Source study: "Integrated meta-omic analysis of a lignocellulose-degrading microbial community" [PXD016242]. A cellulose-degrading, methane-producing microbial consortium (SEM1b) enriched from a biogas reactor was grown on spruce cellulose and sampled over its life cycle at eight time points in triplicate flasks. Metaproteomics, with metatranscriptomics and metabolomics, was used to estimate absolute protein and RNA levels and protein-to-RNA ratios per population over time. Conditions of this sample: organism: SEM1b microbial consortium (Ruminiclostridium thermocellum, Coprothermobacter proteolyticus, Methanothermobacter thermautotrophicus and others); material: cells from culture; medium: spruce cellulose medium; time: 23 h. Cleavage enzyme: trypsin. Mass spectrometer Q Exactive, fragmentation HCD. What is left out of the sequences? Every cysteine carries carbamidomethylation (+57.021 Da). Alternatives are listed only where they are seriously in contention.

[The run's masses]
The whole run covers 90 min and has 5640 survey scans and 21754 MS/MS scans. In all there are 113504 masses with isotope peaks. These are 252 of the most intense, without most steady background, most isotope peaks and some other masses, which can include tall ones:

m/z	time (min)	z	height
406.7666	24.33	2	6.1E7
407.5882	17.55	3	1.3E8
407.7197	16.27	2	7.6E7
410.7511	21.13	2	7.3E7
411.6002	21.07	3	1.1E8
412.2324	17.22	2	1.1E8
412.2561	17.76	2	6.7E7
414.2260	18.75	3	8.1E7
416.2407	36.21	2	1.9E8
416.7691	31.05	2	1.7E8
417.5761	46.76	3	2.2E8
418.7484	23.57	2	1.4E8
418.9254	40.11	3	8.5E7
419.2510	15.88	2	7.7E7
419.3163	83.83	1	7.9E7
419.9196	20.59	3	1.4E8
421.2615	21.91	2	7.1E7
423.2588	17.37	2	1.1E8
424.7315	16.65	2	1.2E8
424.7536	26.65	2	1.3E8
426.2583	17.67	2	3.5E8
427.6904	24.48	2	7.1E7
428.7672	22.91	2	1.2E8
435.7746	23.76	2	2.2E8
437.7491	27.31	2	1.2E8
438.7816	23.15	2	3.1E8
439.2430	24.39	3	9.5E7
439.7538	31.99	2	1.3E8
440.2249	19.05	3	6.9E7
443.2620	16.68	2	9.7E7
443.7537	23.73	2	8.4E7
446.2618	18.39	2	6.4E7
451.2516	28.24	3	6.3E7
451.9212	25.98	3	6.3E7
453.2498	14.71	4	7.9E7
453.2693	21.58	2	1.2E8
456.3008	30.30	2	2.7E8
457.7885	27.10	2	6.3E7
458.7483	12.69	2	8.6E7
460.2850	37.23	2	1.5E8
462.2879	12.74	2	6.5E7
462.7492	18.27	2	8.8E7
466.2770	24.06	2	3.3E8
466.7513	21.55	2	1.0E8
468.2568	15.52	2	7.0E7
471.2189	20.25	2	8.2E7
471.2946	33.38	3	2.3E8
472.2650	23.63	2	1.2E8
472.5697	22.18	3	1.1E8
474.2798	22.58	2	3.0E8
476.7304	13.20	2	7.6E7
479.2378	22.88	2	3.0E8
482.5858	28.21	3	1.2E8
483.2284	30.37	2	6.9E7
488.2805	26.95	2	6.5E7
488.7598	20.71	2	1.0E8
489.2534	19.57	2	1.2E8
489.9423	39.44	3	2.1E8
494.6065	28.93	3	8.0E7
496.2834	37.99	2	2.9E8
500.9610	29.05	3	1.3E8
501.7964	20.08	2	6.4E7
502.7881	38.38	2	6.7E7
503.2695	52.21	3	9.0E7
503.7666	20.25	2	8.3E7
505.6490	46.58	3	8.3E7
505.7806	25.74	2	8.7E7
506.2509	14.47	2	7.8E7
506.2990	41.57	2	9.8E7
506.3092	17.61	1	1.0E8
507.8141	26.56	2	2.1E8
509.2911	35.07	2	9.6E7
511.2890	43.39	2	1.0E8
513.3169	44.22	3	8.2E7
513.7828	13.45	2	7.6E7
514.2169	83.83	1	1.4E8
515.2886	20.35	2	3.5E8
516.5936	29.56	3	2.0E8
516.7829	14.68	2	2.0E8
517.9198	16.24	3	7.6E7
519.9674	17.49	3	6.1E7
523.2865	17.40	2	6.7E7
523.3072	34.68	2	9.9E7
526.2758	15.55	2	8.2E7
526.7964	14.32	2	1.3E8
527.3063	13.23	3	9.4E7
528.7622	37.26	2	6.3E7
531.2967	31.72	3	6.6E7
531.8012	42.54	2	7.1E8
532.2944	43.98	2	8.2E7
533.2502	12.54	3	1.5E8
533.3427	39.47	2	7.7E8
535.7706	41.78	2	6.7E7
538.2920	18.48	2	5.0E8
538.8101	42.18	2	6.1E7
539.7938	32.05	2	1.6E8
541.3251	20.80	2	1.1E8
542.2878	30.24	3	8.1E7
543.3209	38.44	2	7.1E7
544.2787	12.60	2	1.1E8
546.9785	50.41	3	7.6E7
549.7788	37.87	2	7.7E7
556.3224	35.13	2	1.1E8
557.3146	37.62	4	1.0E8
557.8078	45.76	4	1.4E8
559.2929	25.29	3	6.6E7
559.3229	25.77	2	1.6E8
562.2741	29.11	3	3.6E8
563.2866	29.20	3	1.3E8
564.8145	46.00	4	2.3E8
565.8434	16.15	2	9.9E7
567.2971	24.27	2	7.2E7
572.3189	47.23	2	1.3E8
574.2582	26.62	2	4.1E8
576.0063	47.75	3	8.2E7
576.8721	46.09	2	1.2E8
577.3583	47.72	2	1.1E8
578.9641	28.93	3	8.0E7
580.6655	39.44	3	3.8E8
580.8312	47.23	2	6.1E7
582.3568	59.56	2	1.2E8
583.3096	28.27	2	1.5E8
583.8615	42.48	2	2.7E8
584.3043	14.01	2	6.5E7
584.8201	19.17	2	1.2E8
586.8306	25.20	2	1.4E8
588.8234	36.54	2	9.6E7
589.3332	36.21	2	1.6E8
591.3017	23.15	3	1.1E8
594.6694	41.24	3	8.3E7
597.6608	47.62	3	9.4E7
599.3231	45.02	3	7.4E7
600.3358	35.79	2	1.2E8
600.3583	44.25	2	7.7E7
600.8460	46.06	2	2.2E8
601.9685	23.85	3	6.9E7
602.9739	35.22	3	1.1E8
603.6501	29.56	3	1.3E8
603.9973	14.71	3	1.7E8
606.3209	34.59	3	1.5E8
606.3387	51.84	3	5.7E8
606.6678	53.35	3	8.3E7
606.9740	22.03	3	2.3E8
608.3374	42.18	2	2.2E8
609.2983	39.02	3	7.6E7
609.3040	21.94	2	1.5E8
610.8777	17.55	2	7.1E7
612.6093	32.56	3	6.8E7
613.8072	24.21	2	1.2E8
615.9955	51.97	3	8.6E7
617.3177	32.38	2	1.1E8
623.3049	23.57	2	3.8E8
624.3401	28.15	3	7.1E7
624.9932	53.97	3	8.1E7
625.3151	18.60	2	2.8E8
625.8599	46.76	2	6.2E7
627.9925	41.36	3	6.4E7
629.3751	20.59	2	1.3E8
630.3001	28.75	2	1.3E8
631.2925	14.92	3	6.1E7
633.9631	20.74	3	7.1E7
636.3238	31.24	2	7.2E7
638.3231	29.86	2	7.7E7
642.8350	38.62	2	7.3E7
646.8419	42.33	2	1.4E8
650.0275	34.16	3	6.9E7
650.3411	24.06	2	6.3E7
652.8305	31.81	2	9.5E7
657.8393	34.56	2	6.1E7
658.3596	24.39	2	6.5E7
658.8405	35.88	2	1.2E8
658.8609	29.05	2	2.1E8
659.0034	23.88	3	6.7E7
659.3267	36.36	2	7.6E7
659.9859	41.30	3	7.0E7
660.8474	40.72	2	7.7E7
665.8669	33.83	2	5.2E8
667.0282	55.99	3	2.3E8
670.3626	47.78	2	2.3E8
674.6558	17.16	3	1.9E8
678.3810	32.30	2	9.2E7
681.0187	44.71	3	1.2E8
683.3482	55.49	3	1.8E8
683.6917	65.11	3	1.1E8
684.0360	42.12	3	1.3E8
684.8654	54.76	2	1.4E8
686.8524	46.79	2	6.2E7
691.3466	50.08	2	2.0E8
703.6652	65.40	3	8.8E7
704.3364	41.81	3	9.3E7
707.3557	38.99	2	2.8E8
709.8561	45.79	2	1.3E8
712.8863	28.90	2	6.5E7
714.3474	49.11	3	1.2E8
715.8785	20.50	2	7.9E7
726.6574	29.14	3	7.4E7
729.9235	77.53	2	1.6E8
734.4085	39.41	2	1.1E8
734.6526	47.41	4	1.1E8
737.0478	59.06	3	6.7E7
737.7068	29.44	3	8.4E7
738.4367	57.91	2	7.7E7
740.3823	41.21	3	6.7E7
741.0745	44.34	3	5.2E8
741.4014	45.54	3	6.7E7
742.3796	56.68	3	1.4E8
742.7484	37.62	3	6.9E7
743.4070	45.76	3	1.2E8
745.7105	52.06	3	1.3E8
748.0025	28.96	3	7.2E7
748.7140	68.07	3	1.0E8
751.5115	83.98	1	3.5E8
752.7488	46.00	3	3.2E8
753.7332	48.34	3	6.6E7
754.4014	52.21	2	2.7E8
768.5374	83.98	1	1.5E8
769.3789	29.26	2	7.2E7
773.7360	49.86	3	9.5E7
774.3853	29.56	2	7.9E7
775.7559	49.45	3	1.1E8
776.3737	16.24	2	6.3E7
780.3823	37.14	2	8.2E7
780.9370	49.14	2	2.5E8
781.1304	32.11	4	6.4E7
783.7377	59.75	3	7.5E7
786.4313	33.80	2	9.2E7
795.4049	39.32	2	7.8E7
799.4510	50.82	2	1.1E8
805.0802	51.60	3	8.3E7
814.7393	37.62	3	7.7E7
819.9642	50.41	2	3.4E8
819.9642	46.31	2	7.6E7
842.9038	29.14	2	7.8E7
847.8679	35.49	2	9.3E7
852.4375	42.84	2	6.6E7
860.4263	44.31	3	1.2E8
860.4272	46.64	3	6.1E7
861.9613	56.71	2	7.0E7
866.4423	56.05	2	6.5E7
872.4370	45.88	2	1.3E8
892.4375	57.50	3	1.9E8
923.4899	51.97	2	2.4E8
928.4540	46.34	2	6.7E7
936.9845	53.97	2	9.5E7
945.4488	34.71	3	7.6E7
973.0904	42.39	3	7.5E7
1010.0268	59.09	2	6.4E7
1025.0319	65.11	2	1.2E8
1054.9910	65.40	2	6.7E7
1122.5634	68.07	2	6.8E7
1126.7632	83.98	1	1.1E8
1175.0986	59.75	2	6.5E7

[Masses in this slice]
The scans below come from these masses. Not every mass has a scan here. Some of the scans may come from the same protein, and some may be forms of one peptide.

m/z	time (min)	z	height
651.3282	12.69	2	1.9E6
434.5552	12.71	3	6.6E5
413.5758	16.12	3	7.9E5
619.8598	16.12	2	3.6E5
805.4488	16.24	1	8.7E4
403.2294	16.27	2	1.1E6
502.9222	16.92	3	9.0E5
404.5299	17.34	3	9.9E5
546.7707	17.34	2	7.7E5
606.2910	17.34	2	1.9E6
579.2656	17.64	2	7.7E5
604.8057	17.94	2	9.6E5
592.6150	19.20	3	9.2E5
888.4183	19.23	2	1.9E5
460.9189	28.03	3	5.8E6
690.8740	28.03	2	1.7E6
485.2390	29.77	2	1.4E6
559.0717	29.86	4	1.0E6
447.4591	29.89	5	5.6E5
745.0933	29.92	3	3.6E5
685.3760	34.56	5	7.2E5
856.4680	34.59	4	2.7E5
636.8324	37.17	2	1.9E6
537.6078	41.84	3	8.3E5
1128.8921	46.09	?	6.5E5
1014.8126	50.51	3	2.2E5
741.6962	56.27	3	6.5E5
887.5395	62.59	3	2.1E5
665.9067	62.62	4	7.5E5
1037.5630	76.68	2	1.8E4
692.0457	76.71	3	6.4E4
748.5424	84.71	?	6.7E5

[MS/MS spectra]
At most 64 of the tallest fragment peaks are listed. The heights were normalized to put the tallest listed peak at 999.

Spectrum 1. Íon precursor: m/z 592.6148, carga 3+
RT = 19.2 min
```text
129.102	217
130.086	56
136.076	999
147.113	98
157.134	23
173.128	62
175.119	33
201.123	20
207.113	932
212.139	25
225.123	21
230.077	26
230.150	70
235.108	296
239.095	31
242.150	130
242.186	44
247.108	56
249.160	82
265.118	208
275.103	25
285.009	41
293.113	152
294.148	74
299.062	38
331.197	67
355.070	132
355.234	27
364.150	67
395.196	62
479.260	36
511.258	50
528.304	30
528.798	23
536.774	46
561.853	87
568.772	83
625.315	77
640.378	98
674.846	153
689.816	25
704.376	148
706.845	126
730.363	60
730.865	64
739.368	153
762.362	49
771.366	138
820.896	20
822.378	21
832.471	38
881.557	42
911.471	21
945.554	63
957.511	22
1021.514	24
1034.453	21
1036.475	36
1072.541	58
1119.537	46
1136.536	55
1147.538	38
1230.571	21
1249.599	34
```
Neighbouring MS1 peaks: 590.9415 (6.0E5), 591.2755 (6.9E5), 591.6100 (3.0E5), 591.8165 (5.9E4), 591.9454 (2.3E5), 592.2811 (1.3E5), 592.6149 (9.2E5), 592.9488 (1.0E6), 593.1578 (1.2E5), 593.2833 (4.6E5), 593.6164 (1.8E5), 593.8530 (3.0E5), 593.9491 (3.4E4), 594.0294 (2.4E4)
Possible peptides: {"AYEYIDNNREITM(ox)K": "99%"}
Protein: Alcohol dehydrogenase GroES domain protein (Cthe_0388, A3DCE7, Acetivibrio thermocellus)
Peak labels: 129.102 -> y1-18, 130.086 -> y1-17, 136.076 -> imm Y, 147.113 -> y1, 207.113 -> a2, 230.077 -> int. DN, 230.150 -> y2-64, 235.108 -> b2, 265.118 -> int. YE-28, 275.103 -> int. YE-18, 293.113 -> int. YE, 294.148 -> y2, 331.197 -> y3-64, 364.150 -> b3, 395.196 -> y3, 479.260 -> y8-64^2, 511.258 -> y8^2, 536.774 -> y9-64^2, 568.772 -> y9^2, 625.315 -> y10^2, 674.846 -> y11-64^2, 706.845 -> y11^2, 739.368 -> y12-64^2, 762.362 -> y12-18^2, 771.366 -> y12^2, 957.511 -> y8-64, 1021.514 -> y8, 1072.541 -> y9-64, 1136.536 -> y9

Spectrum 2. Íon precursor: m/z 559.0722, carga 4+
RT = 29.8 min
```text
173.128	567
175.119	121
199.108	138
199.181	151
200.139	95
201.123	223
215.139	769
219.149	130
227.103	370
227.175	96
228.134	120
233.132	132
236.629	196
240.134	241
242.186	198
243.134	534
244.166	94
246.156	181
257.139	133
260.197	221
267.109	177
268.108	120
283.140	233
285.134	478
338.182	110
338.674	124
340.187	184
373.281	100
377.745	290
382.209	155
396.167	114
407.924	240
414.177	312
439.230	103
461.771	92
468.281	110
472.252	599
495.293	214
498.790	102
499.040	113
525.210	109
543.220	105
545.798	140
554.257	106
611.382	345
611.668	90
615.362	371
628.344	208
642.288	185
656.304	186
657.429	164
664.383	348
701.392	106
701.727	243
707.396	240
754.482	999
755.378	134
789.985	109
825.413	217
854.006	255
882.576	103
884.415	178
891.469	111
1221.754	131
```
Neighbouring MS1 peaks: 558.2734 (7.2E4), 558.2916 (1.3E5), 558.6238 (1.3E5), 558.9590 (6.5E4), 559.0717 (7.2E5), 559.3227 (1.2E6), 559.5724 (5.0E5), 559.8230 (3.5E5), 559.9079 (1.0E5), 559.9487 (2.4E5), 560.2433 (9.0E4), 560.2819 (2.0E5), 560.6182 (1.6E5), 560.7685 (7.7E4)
Possible peptides: {"IEFHEVEKPELKPGQVLIK": "99%"}
Protein: Alcohol dehydrogenase GroES domain protein (Cthe_0388, A3DCE7, Acetivibrio thermocellus)
Peak labels: 199.108 -> int. PE-28, 199.181 -> int. LI-28, 200.139 -> int. QV-28, 215.139 -> a2, 227.103 -> int. PE, 227.175 -> int. LI, 228.134 -> int. QV, 242.186 -> y2-18, 243.134 -> b2, 257.139 -> int. FH-28, 260.197 -> y2, 267.109 -> int. HE, 283.140 -> int. PGQ, 285.134 -> int. FH, 340.187 -> int. PEL, 373.281 -> y3, 377.745 -> y7^2, 382.209 -> int. PGQV, 396.167 -> int. EFH-18, 407.924 -> y11^3, 414.177 -> int. EFH, 461.771 -> y16^4, 468.281 -> int. KPEL, 495.293 -> int. PGQVL, 543.220 -> int. EFHE, 611.382 -> y11^2, 615.362 -> y16^3, 656.304 -> b5, 657.429 -> y6, 664.383 -> y17^3, 707.396 -> y18^3, 754.482 -> y7, 755.378 -> b6, 854.006 -> y15^2, 882.576 -> y8, 884.415 -> b7, 1221.754 -> y11

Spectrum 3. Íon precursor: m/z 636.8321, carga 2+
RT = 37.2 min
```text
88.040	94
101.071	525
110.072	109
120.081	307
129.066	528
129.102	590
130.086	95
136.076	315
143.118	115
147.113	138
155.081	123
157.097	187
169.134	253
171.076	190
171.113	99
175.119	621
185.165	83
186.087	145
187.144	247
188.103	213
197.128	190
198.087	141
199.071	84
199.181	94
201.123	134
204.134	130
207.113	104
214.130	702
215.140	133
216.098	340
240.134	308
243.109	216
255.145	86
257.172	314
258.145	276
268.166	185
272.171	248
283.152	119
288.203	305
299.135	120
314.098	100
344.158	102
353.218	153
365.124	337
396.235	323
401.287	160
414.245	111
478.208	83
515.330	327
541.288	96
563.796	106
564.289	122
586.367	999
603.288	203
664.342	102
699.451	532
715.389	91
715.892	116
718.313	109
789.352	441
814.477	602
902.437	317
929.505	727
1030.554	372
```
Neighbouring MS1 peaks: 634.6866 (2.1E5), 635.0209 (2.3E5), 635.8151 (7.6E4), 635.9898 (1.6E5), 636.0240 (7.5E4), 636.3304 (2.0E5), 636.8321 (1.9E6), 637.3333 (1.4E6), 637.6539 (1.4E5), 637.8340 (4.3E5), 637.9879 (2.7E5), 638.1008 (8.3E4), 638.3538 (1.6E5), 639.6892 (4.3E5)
Possible peptides: {"GANTDDIANILR": "99%"}
Protein: Endolytic murein transglycosylase (mltG, A3DE61, Acetivibrio thermocellus)
Peak labels: 88.040 -> imm D, 101.071 -> a2, 129.066 -> b2, 175.119 -> y1, 243.109 -> b3, 288.203 -> y2, 344.158 -> b4, 401.287 -> y3, 515.330 -> y4, 563.796 -> y10-18^2, 564.289 -> y10-17^2, 586.367 -> y5, 699.451 -> y6, 814.477 -> y7, 929.505 -> y8, 1030.554 -> y9

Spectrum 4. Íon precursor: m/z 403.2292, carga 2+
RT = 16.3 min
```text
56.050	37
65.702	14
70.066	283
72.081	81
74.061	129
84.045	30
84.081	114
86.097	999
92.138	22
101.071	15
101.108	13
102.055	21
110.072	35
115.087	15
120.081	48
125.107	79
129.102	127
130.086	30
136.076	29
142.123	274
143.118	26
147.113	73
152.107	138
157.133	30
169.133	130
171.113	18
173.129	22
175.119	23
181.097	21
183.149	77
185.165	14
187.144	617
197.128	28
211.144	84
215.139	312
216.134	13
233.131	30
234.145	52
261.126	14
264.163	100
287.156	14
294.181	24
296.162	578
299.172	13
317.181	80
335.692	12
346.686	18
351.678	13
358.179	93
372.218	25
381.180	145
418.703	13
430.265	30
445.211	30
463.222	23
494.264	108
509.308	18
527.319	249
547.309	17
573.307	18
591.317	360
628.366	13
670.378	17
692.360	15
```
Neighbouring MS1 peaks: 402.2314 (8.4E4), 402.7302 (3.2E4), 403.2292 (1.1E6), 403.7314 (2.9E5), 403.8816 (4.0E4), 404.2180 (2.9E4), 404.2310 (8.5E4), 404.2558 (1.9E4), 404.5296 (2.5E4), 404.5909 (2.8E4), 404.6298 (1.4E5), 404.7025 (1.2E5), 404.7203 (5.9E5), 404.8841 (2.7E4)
Possible peptides: {"LTPLM(ox)SK": "99%"}
Protein: Alcohol dehydrogenase GroES domain protein (Cthe_0388, A3DCE7, Acetivibrio thermocellus)
Peak labels: 70.066 -> imm P, 74.061 -> imm T, 84.081 -> imm K-17, 86.097 -> imm L/I, 101.108 -> imm K, 129.102 -> y1-18, 130.086 -> y1-17, 147.113 -> y1, 183.149 -> int. PL-28, 187.144 -> a2, 197.128 -> b2-18, 211.144 -> int. PL, 215.139 -> b2, 216.134 -> y2-18, 233.131 -> int. LM(ox)-28, 234.145 -> y2, 261.126 -> int. LM(ox), 264.163 -> y5-64^2, 287.156 -> y5-18^2, 294.181 -> b3-18, 296.162 -> y5^2, 317.181 -> y3-64, 346.686 -> y6^2, 358.179 -> int. PLM(ox), 381.180 -> y3, 430.265 -> y4-64, 445.211 -> int. PLM(ox)S, 494.264 -> y4, 527.319 -> y5-64, 573.307 -> y5-18, 591.317 -> y5, 628.366 -> y6-64, 692.360 -> y6

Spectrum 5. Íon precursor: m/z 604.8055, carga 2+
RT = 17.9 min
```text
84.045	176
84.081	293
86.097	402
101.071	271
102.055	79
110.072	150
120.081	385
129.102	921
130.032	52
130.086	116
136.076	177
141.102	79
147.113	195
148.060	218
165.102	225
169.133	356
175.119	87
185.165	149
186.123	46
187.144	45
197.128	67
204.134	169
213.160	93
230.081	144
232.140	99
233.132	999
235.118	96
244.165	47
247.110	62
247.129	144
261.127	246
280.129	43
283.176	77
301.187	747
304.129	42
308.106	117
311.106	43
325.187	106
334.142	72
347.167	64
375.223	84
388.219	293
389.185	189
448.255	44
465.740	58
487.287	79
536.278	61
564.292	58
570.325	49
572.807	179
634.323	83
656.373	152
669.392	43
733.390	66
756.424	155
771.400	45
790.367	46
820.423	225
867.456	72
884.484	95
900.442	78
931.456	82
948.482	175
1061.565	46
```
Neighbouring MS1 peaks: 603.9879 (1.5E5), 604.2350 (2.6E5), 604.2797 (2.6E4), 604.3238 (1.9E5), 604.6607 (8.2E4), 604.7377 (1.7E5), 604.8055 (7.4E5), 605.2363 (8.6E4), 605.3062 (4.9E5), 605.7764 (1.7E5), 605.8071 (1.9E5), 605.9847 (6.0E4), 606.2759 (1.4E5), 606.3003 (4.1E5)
Possible peptides: {"M(ox)LQSVM(ox)VSPGK": "99%"}
Protein: Alcohol dehydrogenase GroES domain protein (Cthe_0388, A3DCE7, Acetivibrio thermocellus)
Peak labels: 84.045 -> imm Q-17, 84.081 -> imm K-17, 86.097 -> imm L/I, 101.071 -> imm Q, 129.102 -> y1-18, 130.086 -> y1-17, 147.113 -> y1, 186.123 -> y2-18, 197.128 -> b2-64, 204.134 -> y2, 233.132 -> a2, 247.110 -> int. VM(ox), 261.127 -> b2, 283.176 -> y3-18, 301.187 -> y3, 325.187 -> b3-64, 334.142 -> int. SVM(ox), 388.219 -> y4, 389.185 -> b3, 465.740 -> y9-18^2, 487.287 -> y5, 570.325 -> y6-64, 572.807 -> precursor-64^2, 634.323 -> y6, 669.392 -> y7-64, 733.390 -> y7, 756.424 -> y8-64, 820.423 -> y8, 884.484 -> y9-64, 931.456 -> y9-17, 948.482 -> y9, 1061.565 -> y10

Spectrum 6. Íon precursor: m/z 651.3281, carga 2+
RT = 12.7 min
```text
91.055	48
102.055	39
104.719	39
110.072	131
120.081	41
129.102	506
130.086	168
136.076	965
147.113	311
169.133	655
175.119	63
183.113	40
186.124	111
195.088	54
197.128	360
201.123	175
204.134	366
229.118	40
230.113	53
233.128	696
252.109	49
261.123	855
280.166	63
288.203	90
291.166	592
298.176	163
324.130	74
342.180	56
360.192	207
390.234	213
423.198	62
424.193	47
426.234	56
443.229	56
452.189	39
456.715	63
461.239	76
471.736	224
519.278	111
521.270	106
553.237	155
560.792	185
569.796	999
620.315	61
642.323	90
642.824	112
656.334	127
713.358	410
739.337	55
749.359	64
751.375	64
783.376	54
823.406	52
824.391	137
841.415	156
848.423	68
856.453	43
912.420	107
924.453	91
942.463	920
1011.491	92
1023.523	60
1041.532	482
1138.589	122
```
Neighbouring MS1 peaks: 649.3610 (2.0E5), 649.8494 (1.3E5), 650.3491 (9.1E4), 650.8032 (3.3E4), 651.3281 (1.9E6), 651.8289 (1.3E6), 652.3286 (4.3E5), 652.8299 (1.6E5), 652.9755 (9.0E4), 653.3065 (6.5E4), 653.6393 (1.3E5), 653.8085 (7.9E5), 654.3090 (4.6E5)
Possible peptides: {"YPVTQGHEVSGK": "99%"}
Protein: Alcohol dehydrogenase GroES domain protein (Cthe_0388, A3DCE7, Acetivibrio thermocellus)
Peak labels: 102.055 -> imm E, 110.072 -> imm H, 129.102 -> y1-18, 130.086 -> y1-17, 136.076 -> imm Y, 147.113 -> y1, 169.133 -> int. PV-28, 183.113 -> int. VT-18, 186.124 -> y2-18, 195.088 -> int. GH, 197.128 -> int. PV, 201.123 -> int. VT, 204.134 -> y2, 229.118 -> int. EV, 230.113 -> int. TQ, 233.128 -> a2, 261.123 -> b2, 280.166 -> int. PVT-18, 291.166 -> y3, 298.176 -> int. PVT, 324.130 -> int. GHE, 342.180 -> b3-18, 360.192 -> b3, 390.234 -> y4, 423.198 -> int. GHEV, 424.193 -> int. TQGH, 426.234 -> int. PVTQ, 443.229 -> b4-18, 452.189 -> int. QGHE, 456.715 -> b8^2, 461.239 -> b4, 471.736 -> y9^2, 519.278 -> y5, 521.270 -> y10^2, 560.792 -> y11-18^2, 569.796 -> y11^2, 620.315 -> int. PVTQGH, 642.323 -> precursor-18^2, 642.824 -> precursor-18^2 13C, 656.334 -> y6, 713.358 -> y7, 783.376 -> b7, 823.406 -> y8-18, 824.391 -> y8-17, 841.415 -> y8, 912.420 -> b8, 924.453 -> y9-18, 942.463 -> y9, 1011.491 -> b9, 1023.523 -> y10-18, 1041.532 -> y10, 1138.589 -> y11

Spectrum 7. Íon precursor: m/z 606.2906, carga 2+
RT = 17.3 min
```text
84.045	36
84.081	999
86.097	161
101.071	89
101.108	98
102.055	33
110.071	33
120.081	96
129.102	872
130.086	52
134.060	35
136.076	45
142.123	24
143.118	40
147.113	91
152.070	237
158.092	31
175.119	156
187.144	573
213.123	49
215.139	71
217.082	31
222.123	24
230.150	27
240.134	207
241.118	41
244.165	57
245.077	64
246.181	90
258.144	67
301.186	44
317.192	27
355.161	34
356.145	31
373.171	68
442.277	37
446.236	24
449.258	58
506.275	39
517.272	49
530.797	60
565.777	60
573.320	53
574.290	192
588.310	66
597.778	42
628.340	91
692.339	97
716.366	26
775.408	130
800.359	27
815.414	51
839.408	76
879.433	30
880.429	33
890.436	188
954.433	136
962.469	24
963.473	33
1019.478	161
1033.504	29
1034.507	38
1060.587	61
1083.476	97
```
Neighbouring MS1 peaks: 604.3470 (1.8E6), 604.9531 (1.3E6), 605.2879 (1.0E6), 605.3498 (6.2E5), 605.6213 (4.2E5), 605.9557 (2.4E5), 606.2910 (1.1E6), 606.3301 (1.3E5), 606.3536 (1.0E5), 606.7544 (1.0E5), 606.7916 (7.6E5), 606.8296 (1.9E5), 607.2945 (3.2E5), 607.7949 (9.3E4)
Possible peptides: {"KEDFGEAM(ox)LR": "99%"}
Protein: Alcohol dehydrogenase GroES domain protein (Cthe_0388, A3DCE7, Acetivibrio thermocellus)
Peak labels: 84.045 -> imm E-18, 84.081 -> imm K-17, 86.097 -> imm L/I, 101.108 -> a1, 102.055 -> imm E, 120.081 -> imm F, 158.092 -> y1-17, 175.119 -> y1, 230.150 -> a2, 240.134 -> b2-18, 241.118 -> b2-17, 258.144 -> b2, 355.161 -> b3-18, 356.145 -> b3-17, 373.171 -> b3, 442.277 -> y4-64, 506.275 -> y4, 574.290 -> precursor-64^2, 597.778 -> precursor-17^2, 628.340 -> y6-64, 692.339 -> y6, 775.408 -> y7-64, 839.408 -> y7, 890.436 -> y8-64, 954.433 -> y8, 1019.478 -> y9-64, 1083.476 -> y9

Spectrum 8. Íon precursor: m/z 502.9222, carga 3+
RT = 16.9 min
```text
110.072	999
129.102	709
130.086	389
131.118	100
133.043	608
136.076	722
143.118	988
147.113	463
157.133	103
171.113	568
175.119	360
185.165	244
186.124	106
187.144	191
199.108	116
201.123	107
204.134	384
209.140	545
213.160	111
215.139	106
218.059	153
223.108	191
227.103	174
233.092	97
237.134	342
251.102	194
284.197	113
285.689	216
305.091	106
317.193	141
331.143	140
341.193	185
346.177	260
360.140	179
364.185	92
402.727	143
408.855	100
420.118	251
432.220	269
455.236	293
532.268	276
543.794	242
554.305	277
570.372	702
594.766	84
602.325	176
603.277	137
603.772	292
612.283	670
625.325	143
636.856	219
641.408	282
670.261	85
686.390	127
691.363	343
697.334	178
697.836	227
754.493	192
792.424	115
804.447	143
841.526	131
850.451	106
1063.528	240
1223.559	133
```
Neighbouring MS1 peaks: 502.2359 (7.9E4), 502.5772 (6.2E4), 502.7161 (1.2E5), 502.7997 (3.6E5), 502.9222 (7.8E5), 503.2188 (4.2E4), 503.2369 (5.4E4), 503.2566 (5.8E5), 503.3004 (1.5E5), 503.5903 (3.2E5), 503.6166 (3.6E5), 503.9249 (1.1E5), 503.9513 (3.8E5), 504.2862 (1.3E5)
Possible peptides: {"IGICGSDIHVNHGK": "99%"}
Protein: Alcohol dehydrogenase GroES domain protein (Cthe_0388, A3DCE7, Acetivibrio thermocellus)
Peak labels: 110.072 -> imm H, 129.102 -> y1-18, 130.086 -> y1-17, 133.043 -> imm C(cam), 143.118 -> a2, 147.113 -> y1, 171.113 -> b2, 186.124 -> y2-18, 204.134 -> y2, 209.140 -> int. HV-28, 218.059 -> int. CG, 237.134 -> int. HV, 284.197 -> b3, 305.091 -> int. CGS, 331.143 -> int. GIC, 341.193 -> y3, 402.727 -> y7^2, 420.118 -> int. CGSD, 455.236 -> y4, 532.268 -> y10^2, 554.305 -> y5, 603.277 -> y11-18^2, 603.772 -> y11-17^2, 612.283 -> y11^2, 691.363 -> y6, 697.334 -> y13^2, 697.836 -> y13^2 13C, 804.447 -> y7, 1063.528 -> y10, 1223.559 -> y11

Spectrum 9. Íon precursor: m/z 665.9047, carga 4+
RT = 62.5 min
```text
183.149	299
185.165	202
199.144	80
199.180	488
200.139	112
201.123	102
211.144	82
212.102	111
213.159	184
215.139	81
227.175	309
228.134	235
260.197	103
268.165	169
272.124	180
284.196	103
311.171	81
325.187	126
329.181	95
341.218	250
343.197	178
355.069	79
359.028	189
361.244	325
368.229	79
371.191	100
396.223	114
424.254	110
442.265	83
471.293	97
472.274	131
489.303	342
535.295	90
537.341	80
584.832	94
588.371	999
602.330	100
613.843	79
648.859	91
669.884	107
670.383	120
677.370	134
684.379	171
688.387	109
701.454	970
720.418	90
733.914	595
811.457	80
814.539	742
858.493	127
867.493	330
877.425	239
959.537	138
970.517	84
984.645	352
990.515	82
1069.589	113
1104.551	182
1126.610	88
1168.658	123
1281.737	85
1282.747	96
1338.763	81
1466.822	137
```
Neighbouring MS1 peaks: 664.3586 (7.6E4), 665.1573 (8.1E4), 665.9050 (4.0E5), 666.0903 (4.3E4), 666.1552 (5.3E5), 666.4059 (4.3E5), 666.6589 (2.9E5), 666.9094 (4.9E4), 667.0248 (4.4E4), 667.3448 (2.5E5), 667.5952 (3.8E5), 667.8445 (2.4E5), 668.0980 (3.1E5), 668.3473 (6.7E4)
Possible peptides: {"VGDVKDKDIVVIGAGPIGILLVQTLK": "99%"}
Protein: Alcohol dehydrogenase GroES domain protein (Cthe_0388, A3DCE7, Acetivibrio thermocellus)
Peak labels: 183.149 -> int. PI-28, 185.165 -> int. IV-28, 199.144 -> int. VV, 199.180 -> int. IL-28, 200.139 -> int. VQ-28, 211.144 -> int. PI, 213.159 -> int. IV, 215.139 -> int. TL, 227.175 -> int. IL, 228.134 -> int. VQ, 260.197 -> y2, 268.165 -> int. GPI, 272.124 -> b3, 284.196 -> int. IGI, 311.171 -> int. VQT-18, 325.187 -> int. GPIG, 329.181 -> int. VQT, 341.218 -> int. LVQ, 343.197 -> a4, 361.244 -> y3, 371.191 -> b4, 442.265 -> int. LVQT, 471.293 -> y4-18, 472.274 -> y4-17, 489.303 -> y4, 535.295 -> b10^2, 584.832 -> b11^2, 588.371 -> y5, 669.884 -> b13^2, 670.383 -> b13^2 13C, 701.454 -> y6, 733.914 -> b15^2, 814.539 -> y7, 858.493 -> b18-18^2, 867.493 -> b18^2, 970.517 -> b9, 984.645 -> y9, 1069.589 -> b10, 1168.658 -> b11, 1281.737 -> b12, 1282.747 -> b12 13C, 1338.763 -> b13, 1466.822 -> b15

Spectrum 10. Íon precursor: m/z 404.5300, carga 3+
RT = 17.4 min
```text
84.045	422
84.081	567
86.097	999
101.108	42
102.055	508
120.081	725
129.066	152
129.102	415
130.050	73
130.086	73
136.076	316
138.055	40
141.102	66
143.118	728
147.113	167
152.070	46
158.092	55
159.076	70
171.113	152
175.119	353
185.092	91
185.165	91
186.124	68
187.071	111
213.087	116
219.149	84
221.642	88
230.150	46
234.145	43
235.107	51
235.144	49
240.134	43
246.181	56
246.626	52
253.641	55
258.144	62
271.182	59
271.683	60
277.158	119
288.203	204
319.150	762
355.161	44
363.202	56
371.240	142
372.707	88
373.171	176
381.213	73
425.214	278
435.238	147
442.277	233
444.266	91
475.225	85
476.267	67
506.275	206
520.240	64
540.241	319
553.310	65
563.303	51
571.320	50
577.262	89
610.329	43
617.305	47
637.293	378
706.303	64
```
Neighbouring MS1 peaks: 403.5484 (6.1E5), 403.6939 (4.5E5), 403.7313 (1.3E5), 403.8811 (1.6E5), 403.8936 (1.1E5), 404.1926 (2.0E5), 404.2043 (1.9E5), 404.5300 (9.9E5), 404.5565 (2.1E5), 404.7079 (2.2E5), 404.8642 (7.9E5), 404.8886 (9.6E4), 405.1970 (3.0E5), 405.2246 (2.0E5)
Same neutral mass as scan 7, at another charge and at about the same time. The peaks in common include that scan's b2, b3, y1 and y4.
Possible peptides: {"KEDFGEAM(ox)LR": "99%"}
Protein: Alcohol dehydrogenase GroES domain protein (Cthe_0388, A3DCE7, Acetivibrio thermocellus)
Peak labels: 84.045 -> imm E-18, 84.081 -> imm K-17, 86.097 -> imm L/I, 101.108 -> a1, 102.055 -> imm E, 120.081 -> imm F, 158.092 -> y1-17, 175.119 -> y1, 221.642 -> y4-64^2, 230.150 -> a2, 240.134 -> b2-18, 253.641 -> y4^2, 258.144 -> b2, 288.203 -> y2, 355.161 -> b3-18, 371.240 -> y3-64, 373.171 -> b3, 435.238 -> y3, 442.277 -> y4-64, 506.275 -> y4, 520.240 -> b4, 571.320 -> y5-64, 577.262 -> b5, 617.305 -> y5-18, 706.303 -> b6

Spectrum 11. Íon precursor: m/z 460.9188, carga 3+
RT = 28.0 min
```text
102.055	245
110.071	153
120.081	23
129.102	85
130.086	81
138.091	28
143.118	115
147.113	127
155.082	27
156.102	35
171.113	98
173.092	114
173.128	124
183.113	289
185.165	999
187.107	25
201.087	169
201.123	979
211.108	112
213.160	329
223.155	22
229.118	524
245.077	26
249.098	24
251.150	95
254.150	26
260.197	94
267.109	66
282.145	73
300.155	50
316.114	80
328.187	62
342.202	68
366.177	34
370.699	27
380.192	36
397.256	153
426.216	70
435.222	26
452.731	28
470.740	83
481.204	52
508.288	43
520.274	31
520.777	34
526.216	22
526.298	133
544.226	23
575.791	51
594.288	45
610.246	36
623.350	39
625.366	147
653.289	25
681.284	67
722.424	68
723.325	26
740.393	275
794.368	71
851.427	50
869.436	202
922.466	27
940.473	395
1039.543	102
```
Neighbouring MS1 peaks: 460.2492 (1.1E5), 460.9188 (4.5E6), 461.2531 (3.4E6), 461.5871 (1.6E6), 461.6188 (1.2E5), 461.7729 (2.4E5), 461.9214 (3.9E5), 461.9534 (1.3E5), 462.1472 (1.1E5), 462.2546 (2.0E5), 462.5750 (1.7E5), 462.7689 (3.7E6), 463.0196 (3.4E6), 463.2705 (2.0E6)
Possible peptides: {"IVEVAEDVEHLK": "99%"}
Protein: Alcohol dehydrogenase GroES domain protein (Cthe_0388, A3DCE7, Acetivibrio thermocellus)
Peak labels: 102.055 -> imm E, 110.071 -> imm H, 129.102 -> y1-18, 130.086 -> y1-17, 143.118 -> int. VA-28, 147.113 -> y1, 171.113 -> int. VA, 173.092 -> int. AE-28, 185.165 -> a2, 201.087 -> int. AE, 201.123 -> int. VE-28, 211.108 -> int. VE-18, 213.160 -> b2, 223.155 -> int. HL-28, 229.118 -> int. VE, 245.077 -> int. ED, 249.098 -> int. EH-18, 251.150 -> int. HL, 260.197 -> y2, 267.109 -> int. EH, 282.145 -> int. EVA-18, 300.155 -> int. EVA, 316.114 -> int. AED, 328.187 -> int. VEV, 342.202 -> b3, 366.177 -> int. VEH, 370.699 -> y6^2, 380.192 -> int. EHL, 397.256 -> y3, 426.216 -> y7-18^2, 435.222 -> y7^2, 470.740 -> y8^2, 481.204 -> int. DVEH, 508.288 -> y4-18, 520.274 -> y9^2, 520.777 -> y9^2 13C, 526.298 -> y4, 575.791 -> y10-18^2, 625.366 -> y5, 740.393 -> y6, 851.427 -> y7-18, 869.436 -> y7, 922.466 -> y8-18, 940.473 -> y8, 1039.543 -> y9

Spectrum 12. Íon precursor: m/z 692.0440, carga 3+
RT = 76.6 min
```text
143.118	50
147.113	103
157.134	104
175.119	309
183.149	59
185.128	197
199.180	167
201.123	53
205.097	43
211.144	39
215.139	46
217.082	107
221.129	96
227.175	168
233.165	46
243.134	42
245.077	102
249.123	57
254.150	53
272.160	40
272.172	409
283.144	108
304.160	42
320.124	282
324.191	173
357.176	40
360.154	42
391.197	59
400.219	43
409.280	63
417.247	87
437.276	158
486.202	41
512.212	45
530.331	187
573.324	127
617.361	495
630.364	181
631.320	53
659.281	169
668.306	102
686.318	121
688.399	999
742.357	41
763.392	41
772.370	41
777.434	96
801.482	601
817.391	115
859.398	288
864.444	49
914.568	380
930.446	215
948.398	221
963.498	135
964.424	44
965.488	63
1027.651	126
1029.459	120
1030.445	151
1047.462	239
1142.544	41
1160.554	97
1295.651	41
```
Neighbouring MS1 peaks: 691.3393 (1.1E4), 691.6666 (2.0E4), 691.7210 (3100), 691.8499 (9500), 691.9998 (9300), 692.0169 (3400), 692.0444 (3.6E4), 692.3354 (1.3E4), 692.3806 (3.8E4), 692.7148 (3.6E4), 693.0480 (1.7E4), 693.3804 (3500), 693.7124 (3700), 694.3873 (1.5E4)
Possible peptides: {"ELNM(ox)TVDEVIILASIIER": "99%"}
Protein: Endolytic murein transglycosylase (mltG, A3DE61, Acetivibrio thermocellus)
Peak labels: 157.134 -> int. LA-28, 175.119 -> y1, 185.128 -> int. LA, 199.180 -> int. II-28, 201.123 -> int. TV, 215.139 -> a2, 217.082 -> int. DE-28, 227.175 -> int. II, 243.134 -> b2, 245.077 -> int. DE, 254.150 -> int. LAS-18, 272.160 -> int. LAS, 304.160 -> y2, 357.176 -> b3, 400.219 -> y3-17, 417.247 -> y3, 486.202 -> b4-18, 530.331 -> y4, 617.361 -> y5, 686.318 -> b6-18, 688.399 -> y6, 801.482 -> y7, 914.568 -> y8, 948.398 -> b8, 1027.651 -> y9, 1029.459 -> b9-18, 1030.445 -> b9-17, 1047.462 -> b9, 1142.544 -> b10-18, 1160.554 -> b10

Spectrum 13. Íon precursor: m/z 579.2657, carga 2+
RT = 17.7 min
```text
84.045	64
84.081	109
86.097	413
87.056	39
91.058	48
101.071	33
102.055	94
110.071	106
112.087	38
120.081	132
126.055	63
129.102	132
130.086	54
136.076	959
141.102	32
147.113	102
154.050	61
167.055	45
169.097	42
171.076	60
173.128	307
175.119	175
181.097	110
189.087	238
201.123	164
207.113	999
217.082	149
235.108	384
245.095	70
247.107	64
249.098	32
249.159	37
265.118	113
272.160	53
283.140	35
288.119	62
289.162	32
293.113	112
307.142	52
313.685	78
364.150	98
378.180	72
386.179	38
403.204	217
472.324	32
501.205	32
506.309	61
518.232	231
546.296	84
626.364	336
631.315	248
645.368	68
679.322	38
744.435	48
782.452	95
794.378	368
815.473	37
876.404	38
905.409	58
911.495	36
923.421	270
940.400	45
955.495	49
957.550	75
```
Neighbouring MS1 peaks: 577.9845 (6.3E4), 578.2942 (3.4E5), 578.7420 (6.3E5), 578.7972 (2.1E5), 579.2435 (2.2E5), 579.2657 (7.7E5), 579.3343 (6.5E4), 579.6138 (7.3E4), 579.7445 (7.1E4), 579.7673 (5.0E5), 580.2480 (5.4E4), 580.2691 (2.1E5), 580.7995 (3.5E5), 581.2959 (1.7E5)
Against scan 1, this peptide measures about 618.31 Da lighter. The peaks in common include that scan's b2 and b3. Moved by the same mass: that scan's y8 to 403.204 (y3 here), y9 to 518.232 (y4 here).
Possible peptides: {"AYEYIDNNR": "99%"}
Protein: Alcohol dehydrogenase GroES domain protein (Cthe_0388, A3DCE7, Acetivibrio thermocellus)
Peak labels: 84.045 -> imm E-18, 86.097 -> imm L/I, 87.056 -> imm N, 102.055 -> imm E, 112.087 -> imm R-17, 136.076 -> imm Y, 175.119 -> y1, 207.113 -> a2, 235.108 -> b2, 265.118 -> int. YE-28, 289.162 -> y2, 293.113 -> int. YE, 364.150 -> b3, 386.179 -> y3-17, 403.204 -> y3, 501.205 -> y4-17, 518.232 -> y4, 631.315 -> y5, 794.378 -> y6, 905.409 -> y7-18, 923.421 -> y7
Apparently also in the isolation window: TVAAAVAEAARK [z=2] - 147.113 -> y1, 201.123 -> b2, 272.160 -> b3, 645.368 -> y6, 744.435 -> y7, 815.473 -> y8, 957.550 -> y10

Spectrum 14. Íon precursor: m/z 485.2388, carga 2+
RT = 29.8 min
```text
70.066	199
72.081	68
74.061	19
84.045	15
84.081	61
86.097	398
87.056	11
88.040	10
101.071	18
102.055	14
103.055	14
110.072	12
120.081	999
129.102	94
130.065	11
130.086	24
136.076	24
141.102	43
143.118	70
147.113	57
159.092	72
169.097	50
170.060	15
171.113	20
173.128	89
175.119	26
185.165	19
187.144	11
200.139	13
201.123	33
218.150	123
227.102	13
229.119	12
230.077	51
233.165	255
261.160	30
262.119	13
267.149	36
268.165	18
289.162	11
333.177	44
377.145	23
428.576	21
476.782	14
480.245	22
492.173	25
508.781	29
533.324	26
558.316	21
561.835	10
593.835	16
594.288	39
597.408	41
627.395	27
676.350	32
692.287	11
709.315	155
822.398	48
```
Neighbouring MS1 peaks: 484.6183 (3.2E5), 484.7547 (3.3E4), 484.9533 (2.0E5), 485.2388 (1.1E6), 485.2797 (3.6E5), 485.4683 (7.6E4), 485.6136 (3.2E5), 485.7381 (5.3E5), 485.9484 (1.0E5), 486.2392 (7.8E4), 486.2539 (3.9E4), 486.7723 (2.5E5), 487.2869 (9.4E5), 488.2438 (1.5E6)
Possible peptides: {"FLDNFDAK": "99%"}
Protein: Endolytic murein transglycosylase (mltG, A3DE61, Acetivibrio thermocellus)
Peak labels: 84.081 -> imm K-17, 86.097 -> imm L/I, 87.056 -> imm N, 88.040 -> imm D, 120.081 -> imm F, 129.102 -> y1-18, 130.086 -> y1-17, 147.113 -> y1, 200.139 -> y2-18, 201.123 -> y2-17, 218.150 -> y2, 229.119 -> int. LD, 230.077 -> int. DN, 233.165 -> a2, 261.160 -> b2, 262.119 -> int. NF, 333.177 -> y3, 377.145 -> int. DNF, 480.245 -> y4, 492.173 -> int. DNFD, 594.288 -> y5, 692.287 -> y6-17, 709.315 -> y6, 822.398 -> y7

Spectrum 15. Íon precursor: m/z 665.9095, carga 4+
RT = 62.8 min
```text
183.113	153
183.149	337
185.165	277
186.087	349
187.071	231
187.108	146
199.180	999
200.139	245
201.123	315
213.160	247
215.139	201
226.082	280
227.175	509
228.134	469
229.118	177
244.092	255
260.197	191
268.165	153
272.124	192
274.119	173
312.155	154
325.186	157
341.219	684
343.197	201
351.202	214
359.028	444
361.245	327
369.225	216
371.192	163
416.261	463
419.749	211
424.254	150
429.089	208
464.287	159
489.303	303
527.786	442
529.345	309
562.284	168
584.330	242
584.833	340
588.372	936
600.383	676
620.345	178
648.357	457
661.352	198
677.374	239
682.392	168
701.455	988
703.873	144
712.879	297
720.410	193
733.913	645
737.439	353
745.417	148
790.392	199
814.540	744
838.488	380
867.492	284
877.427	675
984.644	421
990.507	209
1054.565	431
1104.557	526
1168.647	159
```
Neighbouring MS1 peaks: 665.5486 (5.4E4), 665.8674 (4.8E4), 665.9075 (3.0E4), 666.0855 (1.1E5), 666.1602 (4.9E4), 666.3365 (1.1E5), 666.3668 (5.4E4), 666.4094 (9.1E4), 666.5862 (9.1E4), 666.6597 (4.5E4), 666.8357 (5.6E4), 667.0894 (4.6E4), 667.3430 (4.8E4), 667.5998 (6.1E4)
The same precursor as scan 9 and at about the same time. The peaks in common include that scan's b18^2, y2, y3, y4, y5, y6, y7 and y9.
Possible peptides: {"VGDVKDKDIVVIGAGPIGILLVQTLK": "90%"}
Protein: Alcohol dehydrogenase GroES domain protein (Cthe_0388, A3DCE7, Acetivibrio thermocellus)
Peak labels: 186.087 -> int. GAG, 260.197 -> y2, 268.165 -> int. GPI, 272.124 -> b3, 325.186 -> int. GPIG, 341.219 -> int. LVQ, 343.197 -> a4, 361.245 -> y3, 371.192 -> b4, 489.303 -> y4, 584.833 -> b11^2, 588.372 -> y5, 701.455 -> y6, 733.913 -> b15^2, 814.540 -> y7, 867.492 -> b18^2, 984.644 -> y9, 1168.647 -> b11

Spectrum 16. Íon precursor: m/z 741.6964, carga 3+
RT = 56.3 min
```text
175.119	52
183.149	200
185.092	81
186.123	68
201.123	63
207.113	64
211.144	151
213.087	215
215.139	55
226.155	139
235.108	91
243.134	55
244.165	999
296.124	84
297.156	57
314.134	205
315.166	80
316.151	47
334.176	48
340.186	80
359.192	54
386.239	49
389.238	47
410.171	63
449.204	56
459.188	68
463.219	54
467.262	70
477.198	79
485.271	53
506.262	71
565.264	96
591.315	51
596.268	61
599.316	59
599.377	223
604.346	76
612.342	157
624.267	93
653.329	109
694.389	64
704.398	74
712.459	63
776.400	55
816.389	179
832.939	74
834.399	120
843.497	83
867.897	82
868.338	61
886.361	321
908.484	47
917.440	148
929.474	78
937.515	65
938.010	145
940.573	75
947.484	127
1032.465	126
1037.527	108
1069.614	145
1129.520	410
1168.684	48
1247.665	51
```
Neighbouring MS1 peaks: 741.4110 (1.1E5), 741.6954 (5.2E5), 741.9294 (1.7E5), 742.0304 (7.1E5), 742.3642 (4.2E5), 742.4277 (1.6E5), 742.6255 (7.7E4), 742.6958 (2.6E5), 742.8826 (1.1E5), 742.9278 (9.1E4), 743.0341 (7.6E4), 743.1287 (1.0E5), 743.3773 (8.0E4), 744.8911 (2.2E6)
Possible peptides: {"ENKLEGYLFPDTYFFDPK": "99%"}
Protein: Endolytic murein transglycosylase (mltG, A3DE61, Acetivibrio thermocellus)
Peak labels: 226.155 -> y2-18, 244.165 -> y2, 296.124 -> int. PDT-18, 314.134 -> int. PDT, 334.176 -> int. GYL, 359.192 -> y3, 410.171 -> int. FFD, 463.219 -> int. LEGY, 467.262 -> b4-18, 477.198 -> int. PDTY, 485.271 -> b4, 506.262 -> y4, 565.264 -> y9^2, 624.267 -> int. PDTYF, 653.329 -> y5, 816.389 -> y6, 834.399 -> b7, 917.440 -> y7, 929.474 -> b8-18, 947.484 -> b8, 1032.465 -> y8, 1129.520 -> y9

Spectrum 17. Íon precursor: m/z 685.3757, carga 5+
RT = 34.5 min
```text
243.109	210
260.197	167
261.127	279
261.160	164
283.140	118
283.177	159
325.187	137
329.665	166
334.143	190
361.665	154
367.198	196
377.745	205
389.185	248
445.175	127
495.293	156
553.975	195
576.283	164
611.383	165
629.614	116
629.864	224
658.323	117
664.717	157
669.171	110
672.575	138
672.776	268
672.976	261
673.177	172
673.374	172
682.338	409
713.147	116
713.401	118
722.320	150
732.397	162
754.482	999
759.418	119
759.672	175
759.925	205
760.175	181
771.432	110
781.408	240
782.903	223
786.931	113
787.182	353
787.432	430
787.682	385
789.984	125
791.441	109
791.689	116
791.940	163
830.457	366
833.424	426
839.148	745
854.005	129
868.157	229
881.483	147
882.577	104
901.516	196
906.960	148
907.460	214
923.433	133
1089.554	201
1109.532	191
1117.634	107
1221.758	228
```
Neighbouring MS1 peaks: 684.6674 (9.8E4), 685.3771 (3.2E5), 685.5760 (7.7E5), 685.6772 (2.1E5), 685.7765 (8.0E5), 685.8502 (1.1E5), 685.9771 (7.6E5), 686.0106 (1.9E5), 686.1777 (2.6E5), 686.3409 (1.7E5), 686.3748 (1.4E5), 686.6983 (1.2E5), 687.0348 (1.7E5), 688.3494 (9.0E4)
Against scan 2, the neutral mass is about 1189.58 Da heavier. The peaks in common include that scan's y2, y7, y7^2, y8, y11, y11^2 and y15^2.
Possible peptides: {"M(ox)LQSVM(ox)VSPGKIEFHEVEKPELKPGQVLIK": "90%"}
Protein: Alcohol dehydrogenase GroES domain protein (Cthe_0388, A3DCE7, Acetivibrio thermocellus)
Peak labels: 260.197 -> y2, 261.127 -> b2, 283.140 -> int. PGQ, 283.177 -> int. PGK, 325.187 -> b3-64, 334.143 -> int. SVM(ox), 377.745 -> y7^2, 389.185 -> b3, 495.293 -> int. PGQVL, 611.383 -> y11^2, 658.323 -> b6-64, 672.575 -> precursor-64^5, 672.776 -> precursor-64^5 13C, 672.976 -> precursor-64^5 13C2, 673.177 -> precursor-64^5 13C3, 722.320 -> b6, 754.482 -> y7, 839.148 -> y22^3, 854.005 -> y15^2, 868.157 -> y23^3, 882.577 -> y8, 1221.758 -> y11

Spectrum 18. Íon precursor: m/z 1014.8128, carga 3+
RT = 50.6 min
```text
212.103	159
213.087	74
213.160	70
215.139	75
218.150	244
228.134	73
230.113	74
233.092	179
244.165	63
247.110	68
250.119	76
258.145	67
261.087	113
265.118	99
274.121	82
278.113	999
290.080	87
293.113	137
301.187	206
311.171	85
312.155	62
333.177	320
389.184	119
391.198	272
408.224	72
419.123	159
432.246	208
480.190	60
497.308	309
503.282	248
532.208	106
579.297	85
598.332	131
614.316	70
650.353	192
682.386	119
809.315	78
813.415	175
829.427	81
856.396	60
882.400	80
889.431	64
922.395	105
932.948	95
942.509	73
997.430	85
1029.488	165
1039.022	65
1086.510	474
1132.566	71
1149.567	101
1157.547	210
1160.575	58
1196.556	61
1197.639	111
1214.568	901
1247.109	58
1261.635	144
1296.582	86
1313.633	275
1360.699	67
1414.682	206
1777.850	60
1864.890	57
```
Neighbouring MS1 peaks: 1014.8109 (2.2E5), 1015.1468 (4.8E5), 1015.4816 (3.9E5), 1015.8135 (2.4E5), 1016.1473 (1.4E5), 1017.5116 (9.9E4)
Possible peptides: {"YNLCEELKVM(ox)GFQTVGAGSEYFAVDAK": "99%"}
Protein: Alcohol dehydrogenase GroES domain protein (Cthe_0388, A3DCE7, Acetivibrio thermocellus)
Peak labels: 212.103 -> int. QT-18, 218.150 -> y2, 228.134 -> int. NL, 230.113 -> int. QT, 247.110 -> int. VM(ox), 250.119 -> a2, 258.145 -> int. TVG, 261.087 -> b2-17, 265.118 -> int. EY-28, 274.121 -> int. LC, 278.113 -> b2, 290.080 -> int. CE, 293.113 -> int. EY, 333.177 -> y3, 391.198 -> b3, 419.123 -> int. CEE, 432.246 -> y4, 480.190 -> int. M(ox)GFQ, 503.282 -> y5, 532.208 -> int. LCEE, 650.353 -> y6, 809.315 -> b6, 813.415 -> y7, 856.396 -> b14-18^2, 922.395 -> b7, 1029.488 -> y9, 1086.510 -> y10, 1149.567 -> b9, 1157.547 -> y11, 1196.556 -> y12-18, 1214.568 -> y12, 1313.633 -> y13, 1414.682 -> y14

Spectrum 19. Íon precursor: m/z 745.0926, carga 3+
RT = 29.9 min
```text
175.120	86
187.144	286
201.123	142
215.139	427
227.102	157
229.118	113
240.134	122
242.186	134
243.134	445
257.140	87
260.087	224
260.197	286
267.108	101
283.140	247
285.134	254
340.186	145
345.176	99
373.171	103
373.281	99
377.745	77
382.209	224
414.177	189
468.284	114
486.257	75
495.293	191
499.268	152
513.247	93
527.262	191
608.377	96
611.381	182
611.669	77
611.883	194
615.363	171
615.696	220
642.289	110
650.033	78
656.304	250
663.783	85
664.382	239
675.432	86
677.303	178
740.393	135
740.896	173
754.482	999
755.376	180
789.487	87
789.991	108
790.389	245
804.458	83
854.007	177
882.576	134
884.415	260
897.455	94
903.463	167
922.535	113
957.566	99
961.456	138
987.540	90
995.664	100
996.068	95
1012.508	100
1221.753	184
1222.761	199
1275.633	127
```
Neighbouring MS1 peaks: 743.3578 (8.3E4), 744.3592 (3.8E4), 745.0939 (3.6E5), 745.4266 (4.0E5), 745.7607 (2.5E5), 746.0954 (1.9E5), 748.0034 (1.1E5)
Same neutral mass as scan 2, in a different charge state and at about the same time. The peaks in common include scan 2's y7, y7^2, y8, y11, y11^2, y15^2, y16^3 and y17^3.
Possible peptides: {"IEFHEVEKPELKPGQVLIK": "99%"}
Protein: Alcohol dehydrogenase GroES domain protein (Cthe_0388, A3DCE7, Acetivibrio thermocellus)
Peak labels: 187.144 -> y3^2, 201.123 -> int. EV-28, 215.139 -> a2, 227.102 -> int. PE, 229.118 -> int. EV, 242.186 -> y2-18, 243.134 -> b2, 257.140 -> int. FH-28, 260.197 -> y2, 267.108 -> int. HE, 283.140 -> int. PGQ, 285.134 -> int. FH, 340.186 -> int. PEL, 373.281 -> y3, 377.745 -> y7^2, 382.209 -> int. PGQV, 414.177 -> int. EFH, 468.284 -> int. KPEL, 486.257 -> int. EVEK, 495.293 -> int. PGQVL, 499.268 -> a4, 513.247 -> int. FHEV, 527.262 -> b4, 608.377 -> int. PGQVLI, 611.381 -> y11^2, 611.883 -> y11^2 13C, 615.363 -> y16^3, 615.696 -> y16^3 13C, 656.304 -> b5, 664.382 -> y17^3, 675.432 -> y12^2, 740.393 -> b12^2, 740.896 -> b12^2 13C, 754.482 -> y7, 755.376 -> b6, 789.487 -> y14^2, 789.991 -> y14^2 13C, 854.007 -> y15^2, 882.576 -> y8, 884.415 -> b7, 922.535 -> y16^2, 987.540 -> b17^2, 995.664 -> y9, 996.068 -> y17^2, 1012.508 -> b8, 1221.753 -> y11, 1222.761 -> y11 13C

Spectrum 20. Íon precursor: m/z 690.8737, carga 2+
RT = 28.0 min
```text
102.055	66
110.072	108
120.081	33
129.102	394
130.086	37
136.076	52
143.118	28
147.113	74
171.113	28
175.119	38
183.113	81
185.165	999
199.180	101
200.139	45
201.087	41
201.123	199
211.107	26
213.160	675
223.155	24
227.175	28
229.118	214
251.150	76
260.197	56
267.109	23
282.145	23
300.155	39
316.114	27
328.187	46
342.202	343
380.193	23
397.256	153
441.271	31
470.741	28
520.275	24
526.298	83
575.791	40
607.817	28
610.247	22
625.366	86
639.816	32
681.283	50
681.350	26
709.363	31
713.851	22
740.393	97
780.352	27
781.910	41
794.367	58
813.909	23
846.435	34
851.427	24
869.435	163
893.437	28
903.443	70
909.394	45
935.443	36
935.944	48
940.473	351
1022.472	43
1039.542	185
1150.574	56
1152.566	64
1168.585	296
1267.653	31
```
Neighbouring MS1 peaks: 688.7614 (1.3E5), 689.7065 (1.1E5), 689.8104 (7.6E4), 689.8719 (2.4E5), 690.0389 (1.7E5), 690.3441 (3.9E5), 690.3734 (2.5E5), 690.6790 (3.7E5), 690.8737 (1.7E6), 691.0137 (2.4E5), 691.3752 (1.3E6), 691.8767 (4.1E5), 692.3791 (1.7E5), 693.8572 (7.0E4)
The same neutral mass as scan 11, at another charge and at about the same time. Shared peaks include scan 11's y4, y5, y6, y7, y8, y8^2, y9 and y9^2.
Possible peptides: {"IVEVAEDVEHLK": "99%"}
Protein: Alcohol dehydrogenase GroES domain protein (Cthe_0388, A3DCE7, Acetivibrio thermocellus)
Peak labels: 102.055 -> imm E, 110.072 -> imm H, 129.102 -> y1-18, 130.086 -> y1-17, 143.118 -> int. VA-28, 147.113 -> y1, 171.113 -> int. VA, 185.165 -> a2, 201.087 -> int. AE, 201.123 -> int. VE-28, 211.107 -> int. VE-18, 213.160 -> b2, 223.155 -> int. HL-28, 229.118 -> int. VE, 251.150 -> int. HL, 260.197 -> y2, 267.109 -> int. EH, 282.145 -> int. EVA-18, 300.155 -> int. EVA, 316.114 -> int. AED, 328.187 -> int. VEV, 342.202 -> b3, 380.193 -> int. EHL, 397.256 -> y3, 441.271 -> b4, 470.741 -> y8^2, 520.275 -> y9^2, 526.298 -> y4, 575.791 -> y10-18^2, 625.366 -> y5, 740.393 -> y6, 851.427 -> y7-18, 869.435 -> y7, 940.473 -> y8, 1039.542 -> y9, 1150.574 -> y10-18, 1168.585 -> y10, 1267.653 -> y11

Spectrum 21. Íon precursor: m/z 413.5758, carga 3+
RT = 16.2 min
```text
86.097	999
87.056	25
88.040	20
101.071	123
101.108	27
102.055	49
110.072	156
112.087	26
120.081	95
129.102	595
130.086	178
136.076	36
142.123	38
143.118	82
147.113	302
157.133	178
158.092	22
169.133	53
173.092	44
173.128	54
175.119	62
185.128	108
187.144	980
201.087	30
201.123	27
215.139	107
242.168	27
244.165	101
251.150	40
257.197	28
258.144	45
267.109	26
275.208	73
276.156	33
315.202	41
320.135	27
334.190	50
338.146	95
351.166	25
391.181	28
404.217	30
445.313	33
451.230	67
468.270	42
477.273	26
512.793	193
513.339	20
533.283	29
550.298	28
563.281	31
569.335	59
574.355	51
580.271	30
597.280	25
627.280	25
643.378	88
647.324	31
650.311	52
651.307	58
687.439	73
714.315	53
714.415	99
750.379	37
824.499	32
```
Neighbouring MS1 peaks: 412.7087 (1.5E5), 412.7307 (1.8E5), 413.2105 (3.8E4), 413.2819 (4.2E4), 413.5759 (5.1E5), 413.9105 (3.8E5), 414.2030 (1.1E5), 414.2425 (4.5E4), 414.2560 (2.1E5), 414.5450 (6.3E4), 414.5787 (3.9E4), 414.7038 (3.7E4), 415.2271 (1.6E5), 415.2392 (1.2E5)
Possible peptides: {"TLAEHLEAVKK": "99%"}
Protein: Endolytic murein transglycosylase (mltG, A3DE61, Acetivibrio thermocellus)
Peak labels: 86.097 -> imm L/I, 101.108 -> imm K, 102.055 -> imm E, 110.072 -> imm H, 129.102 -> y1-18, 130.086 -> y1-17, 147.113 -> y1, 157.133 -> int. LA-28, 173.092 -> int. AE-28, 185.128 -> int. LA, 187.144 -> a2, 201.087 -> int. AE, 215.139 -> b2, 251.150 -> int. HL, 257.197 -> y2-18, 267.109 -> int. EH, 275.208 -> y2, 320.135 -> int. AEH-18, 338.146 -> int. AEH, 445.313 -> y4, 451.230 -> int. LAEH, 468.270 -> y8-18^2, 477.273 -> y8^2, 512.793 -> y9^2, 569.335 -> y10^2, 574.355 -> y5, 687.439 -> y6, 824.499 -> y7

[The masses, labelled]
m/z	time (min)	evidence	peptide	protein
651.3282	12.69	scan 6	YPVTQGHEVSGK	Alcohol dehydrogenase GroES domain protein (A3DCE7)
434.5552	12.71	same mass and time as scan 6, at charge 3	YPVTQGHEVSGK	Alcohol dehydrogenase GroES domain protein (A3DCE7)
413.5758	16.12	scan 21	TLAEHLEAVKK	mltG
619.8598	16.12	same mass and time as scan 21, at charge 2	TLAEHLEAVKK	mltG
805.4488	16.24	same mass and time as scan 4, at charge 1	LTPLM(ox)SK	Alcohol dehydrogenase GroES domain protein (A3DCE7)
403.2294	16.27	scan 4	LTPLM(ox)SK	Alcohol dehydrogenase GroES domain protein (A3DCE7)
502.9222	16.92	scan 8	IGICGSDIHVNHGK	Alcohol dehydrogenase GroES domain protein (A3DCE7)
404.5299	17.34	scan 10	KEDFGEAM(ox)LR	Alcohol dehydrogenase GroES domain protein (A3DCE7)
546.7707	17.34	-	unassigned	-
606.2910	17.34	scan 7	KEDFGEAM(ox)LR	Alcohol dehydrogenase GroES domain protein (A3DCE7)
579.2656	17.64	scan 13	AYEYIDNNR	Alcohol dehydrogenase GroES domain protein (A3DCE7)
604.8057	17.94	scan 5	M(ox)LQSVM(ox)VSPGK	Alcohol dehydrogenase GroES domain protein (A3DCE7)
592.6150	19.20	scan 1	AYEYIDNNREITM(ox)K	Alcohol dehydrogenase GroES domain protein (A3DCE7)
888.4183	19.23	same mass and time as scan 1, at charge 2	AYEYIDNNREITM(ox)K	Alcohol dehydrogenase GroES domain protein (A3DCE7)
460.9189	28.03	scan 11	IVEVAEDVEHLK	Alcohol dehydrogenase GroES domain protein (A3DCE7)
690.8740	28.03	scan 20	IVEVAEDVEHLK	Alcohol dehydrogenase GroES domain protein (A3DCE7)
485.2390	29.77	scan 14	FLDNFDAK	mltG
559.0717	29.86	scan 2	IEFHEVEKPELKPGQVLIK	Alcohol dehydrogenase GroES domain protein (A3DCE7)
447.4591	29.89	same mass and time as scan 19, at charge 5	IEFHEVEKPELKPGQVLIK	Alcohol dehydrogenase GroES domain protein (A3DCE7)
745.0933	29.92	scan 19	IEFHEVEKPELKPGQVLIK	Alcohol dehydrogenase GroES domain protein (A3DCE7)
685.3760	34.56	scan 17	M(ox)LQSVM(ox)VSPGKIEFHEVEKPELKPGQVLIK	Alcohol dehydrogenase GroES domain protein (A3DCE7)
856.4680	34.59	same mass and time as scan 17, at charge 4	M(ox)LQSVM(ox)VSPGKIEFHEVEKPELKPGQVLIK	Alcohol dehydrogenase GroES domain protein (A3DCE7)
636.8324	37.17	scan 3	GANTDDIANILR	mltG
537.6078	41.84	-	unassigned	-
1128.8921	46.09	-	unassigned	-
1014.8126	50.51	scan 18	YNLCEELKVM(ox)GFQTVGAGSEYFAVDAK	Alcohol dehydrogenase GroES domain protein (A3DCE7)
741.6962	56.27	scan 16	ENKLEGYLFPDTYFFDPK	mltG
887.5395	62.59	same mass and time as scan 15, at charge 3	VGDVKDKDIVVIGAGPIGILLVQTLK	Alcohol dehydrogenase GroES domain protein (A3DCE7)
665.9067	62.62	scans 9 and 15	VGDVKDKDIVVIGAGPIGILLVQTLK	Alcohol dehydrogenase GroES domain protein (A3DCE7)
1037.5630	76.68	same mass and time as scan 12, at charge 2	ELNM(ox)TVDEVIILASIIER	mltG
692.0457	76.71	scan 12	ELNM(ox)TVDEVIILASIIER	mltG
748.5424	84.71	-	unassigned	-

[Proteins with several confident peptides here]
- Scans 1, 2, 4, 5, 6, 7, 8, 9, 10, 11, 13, 15, 17, 18, 19 and 20: 12 peptides of Alcohol dehydrogenase GroES domain protein (Cthe_0388, A3DCE7, Acetivibrio thermocellus). These scans cover residues 1-30, 34-47, 53-76, 100-126, 156-181, 214-223, 305-311 and 321-334 of its 344 residues.
- Scans 3, 12, 14, 16 and 21: 5 peptides of Endolytic murein transglycosylase (mltG, A3DE61, Acetivibrio thermocellus). These scans cover residues 73-84, 187-204, 214-221, 232-249 and 359-369 of its 373 residues.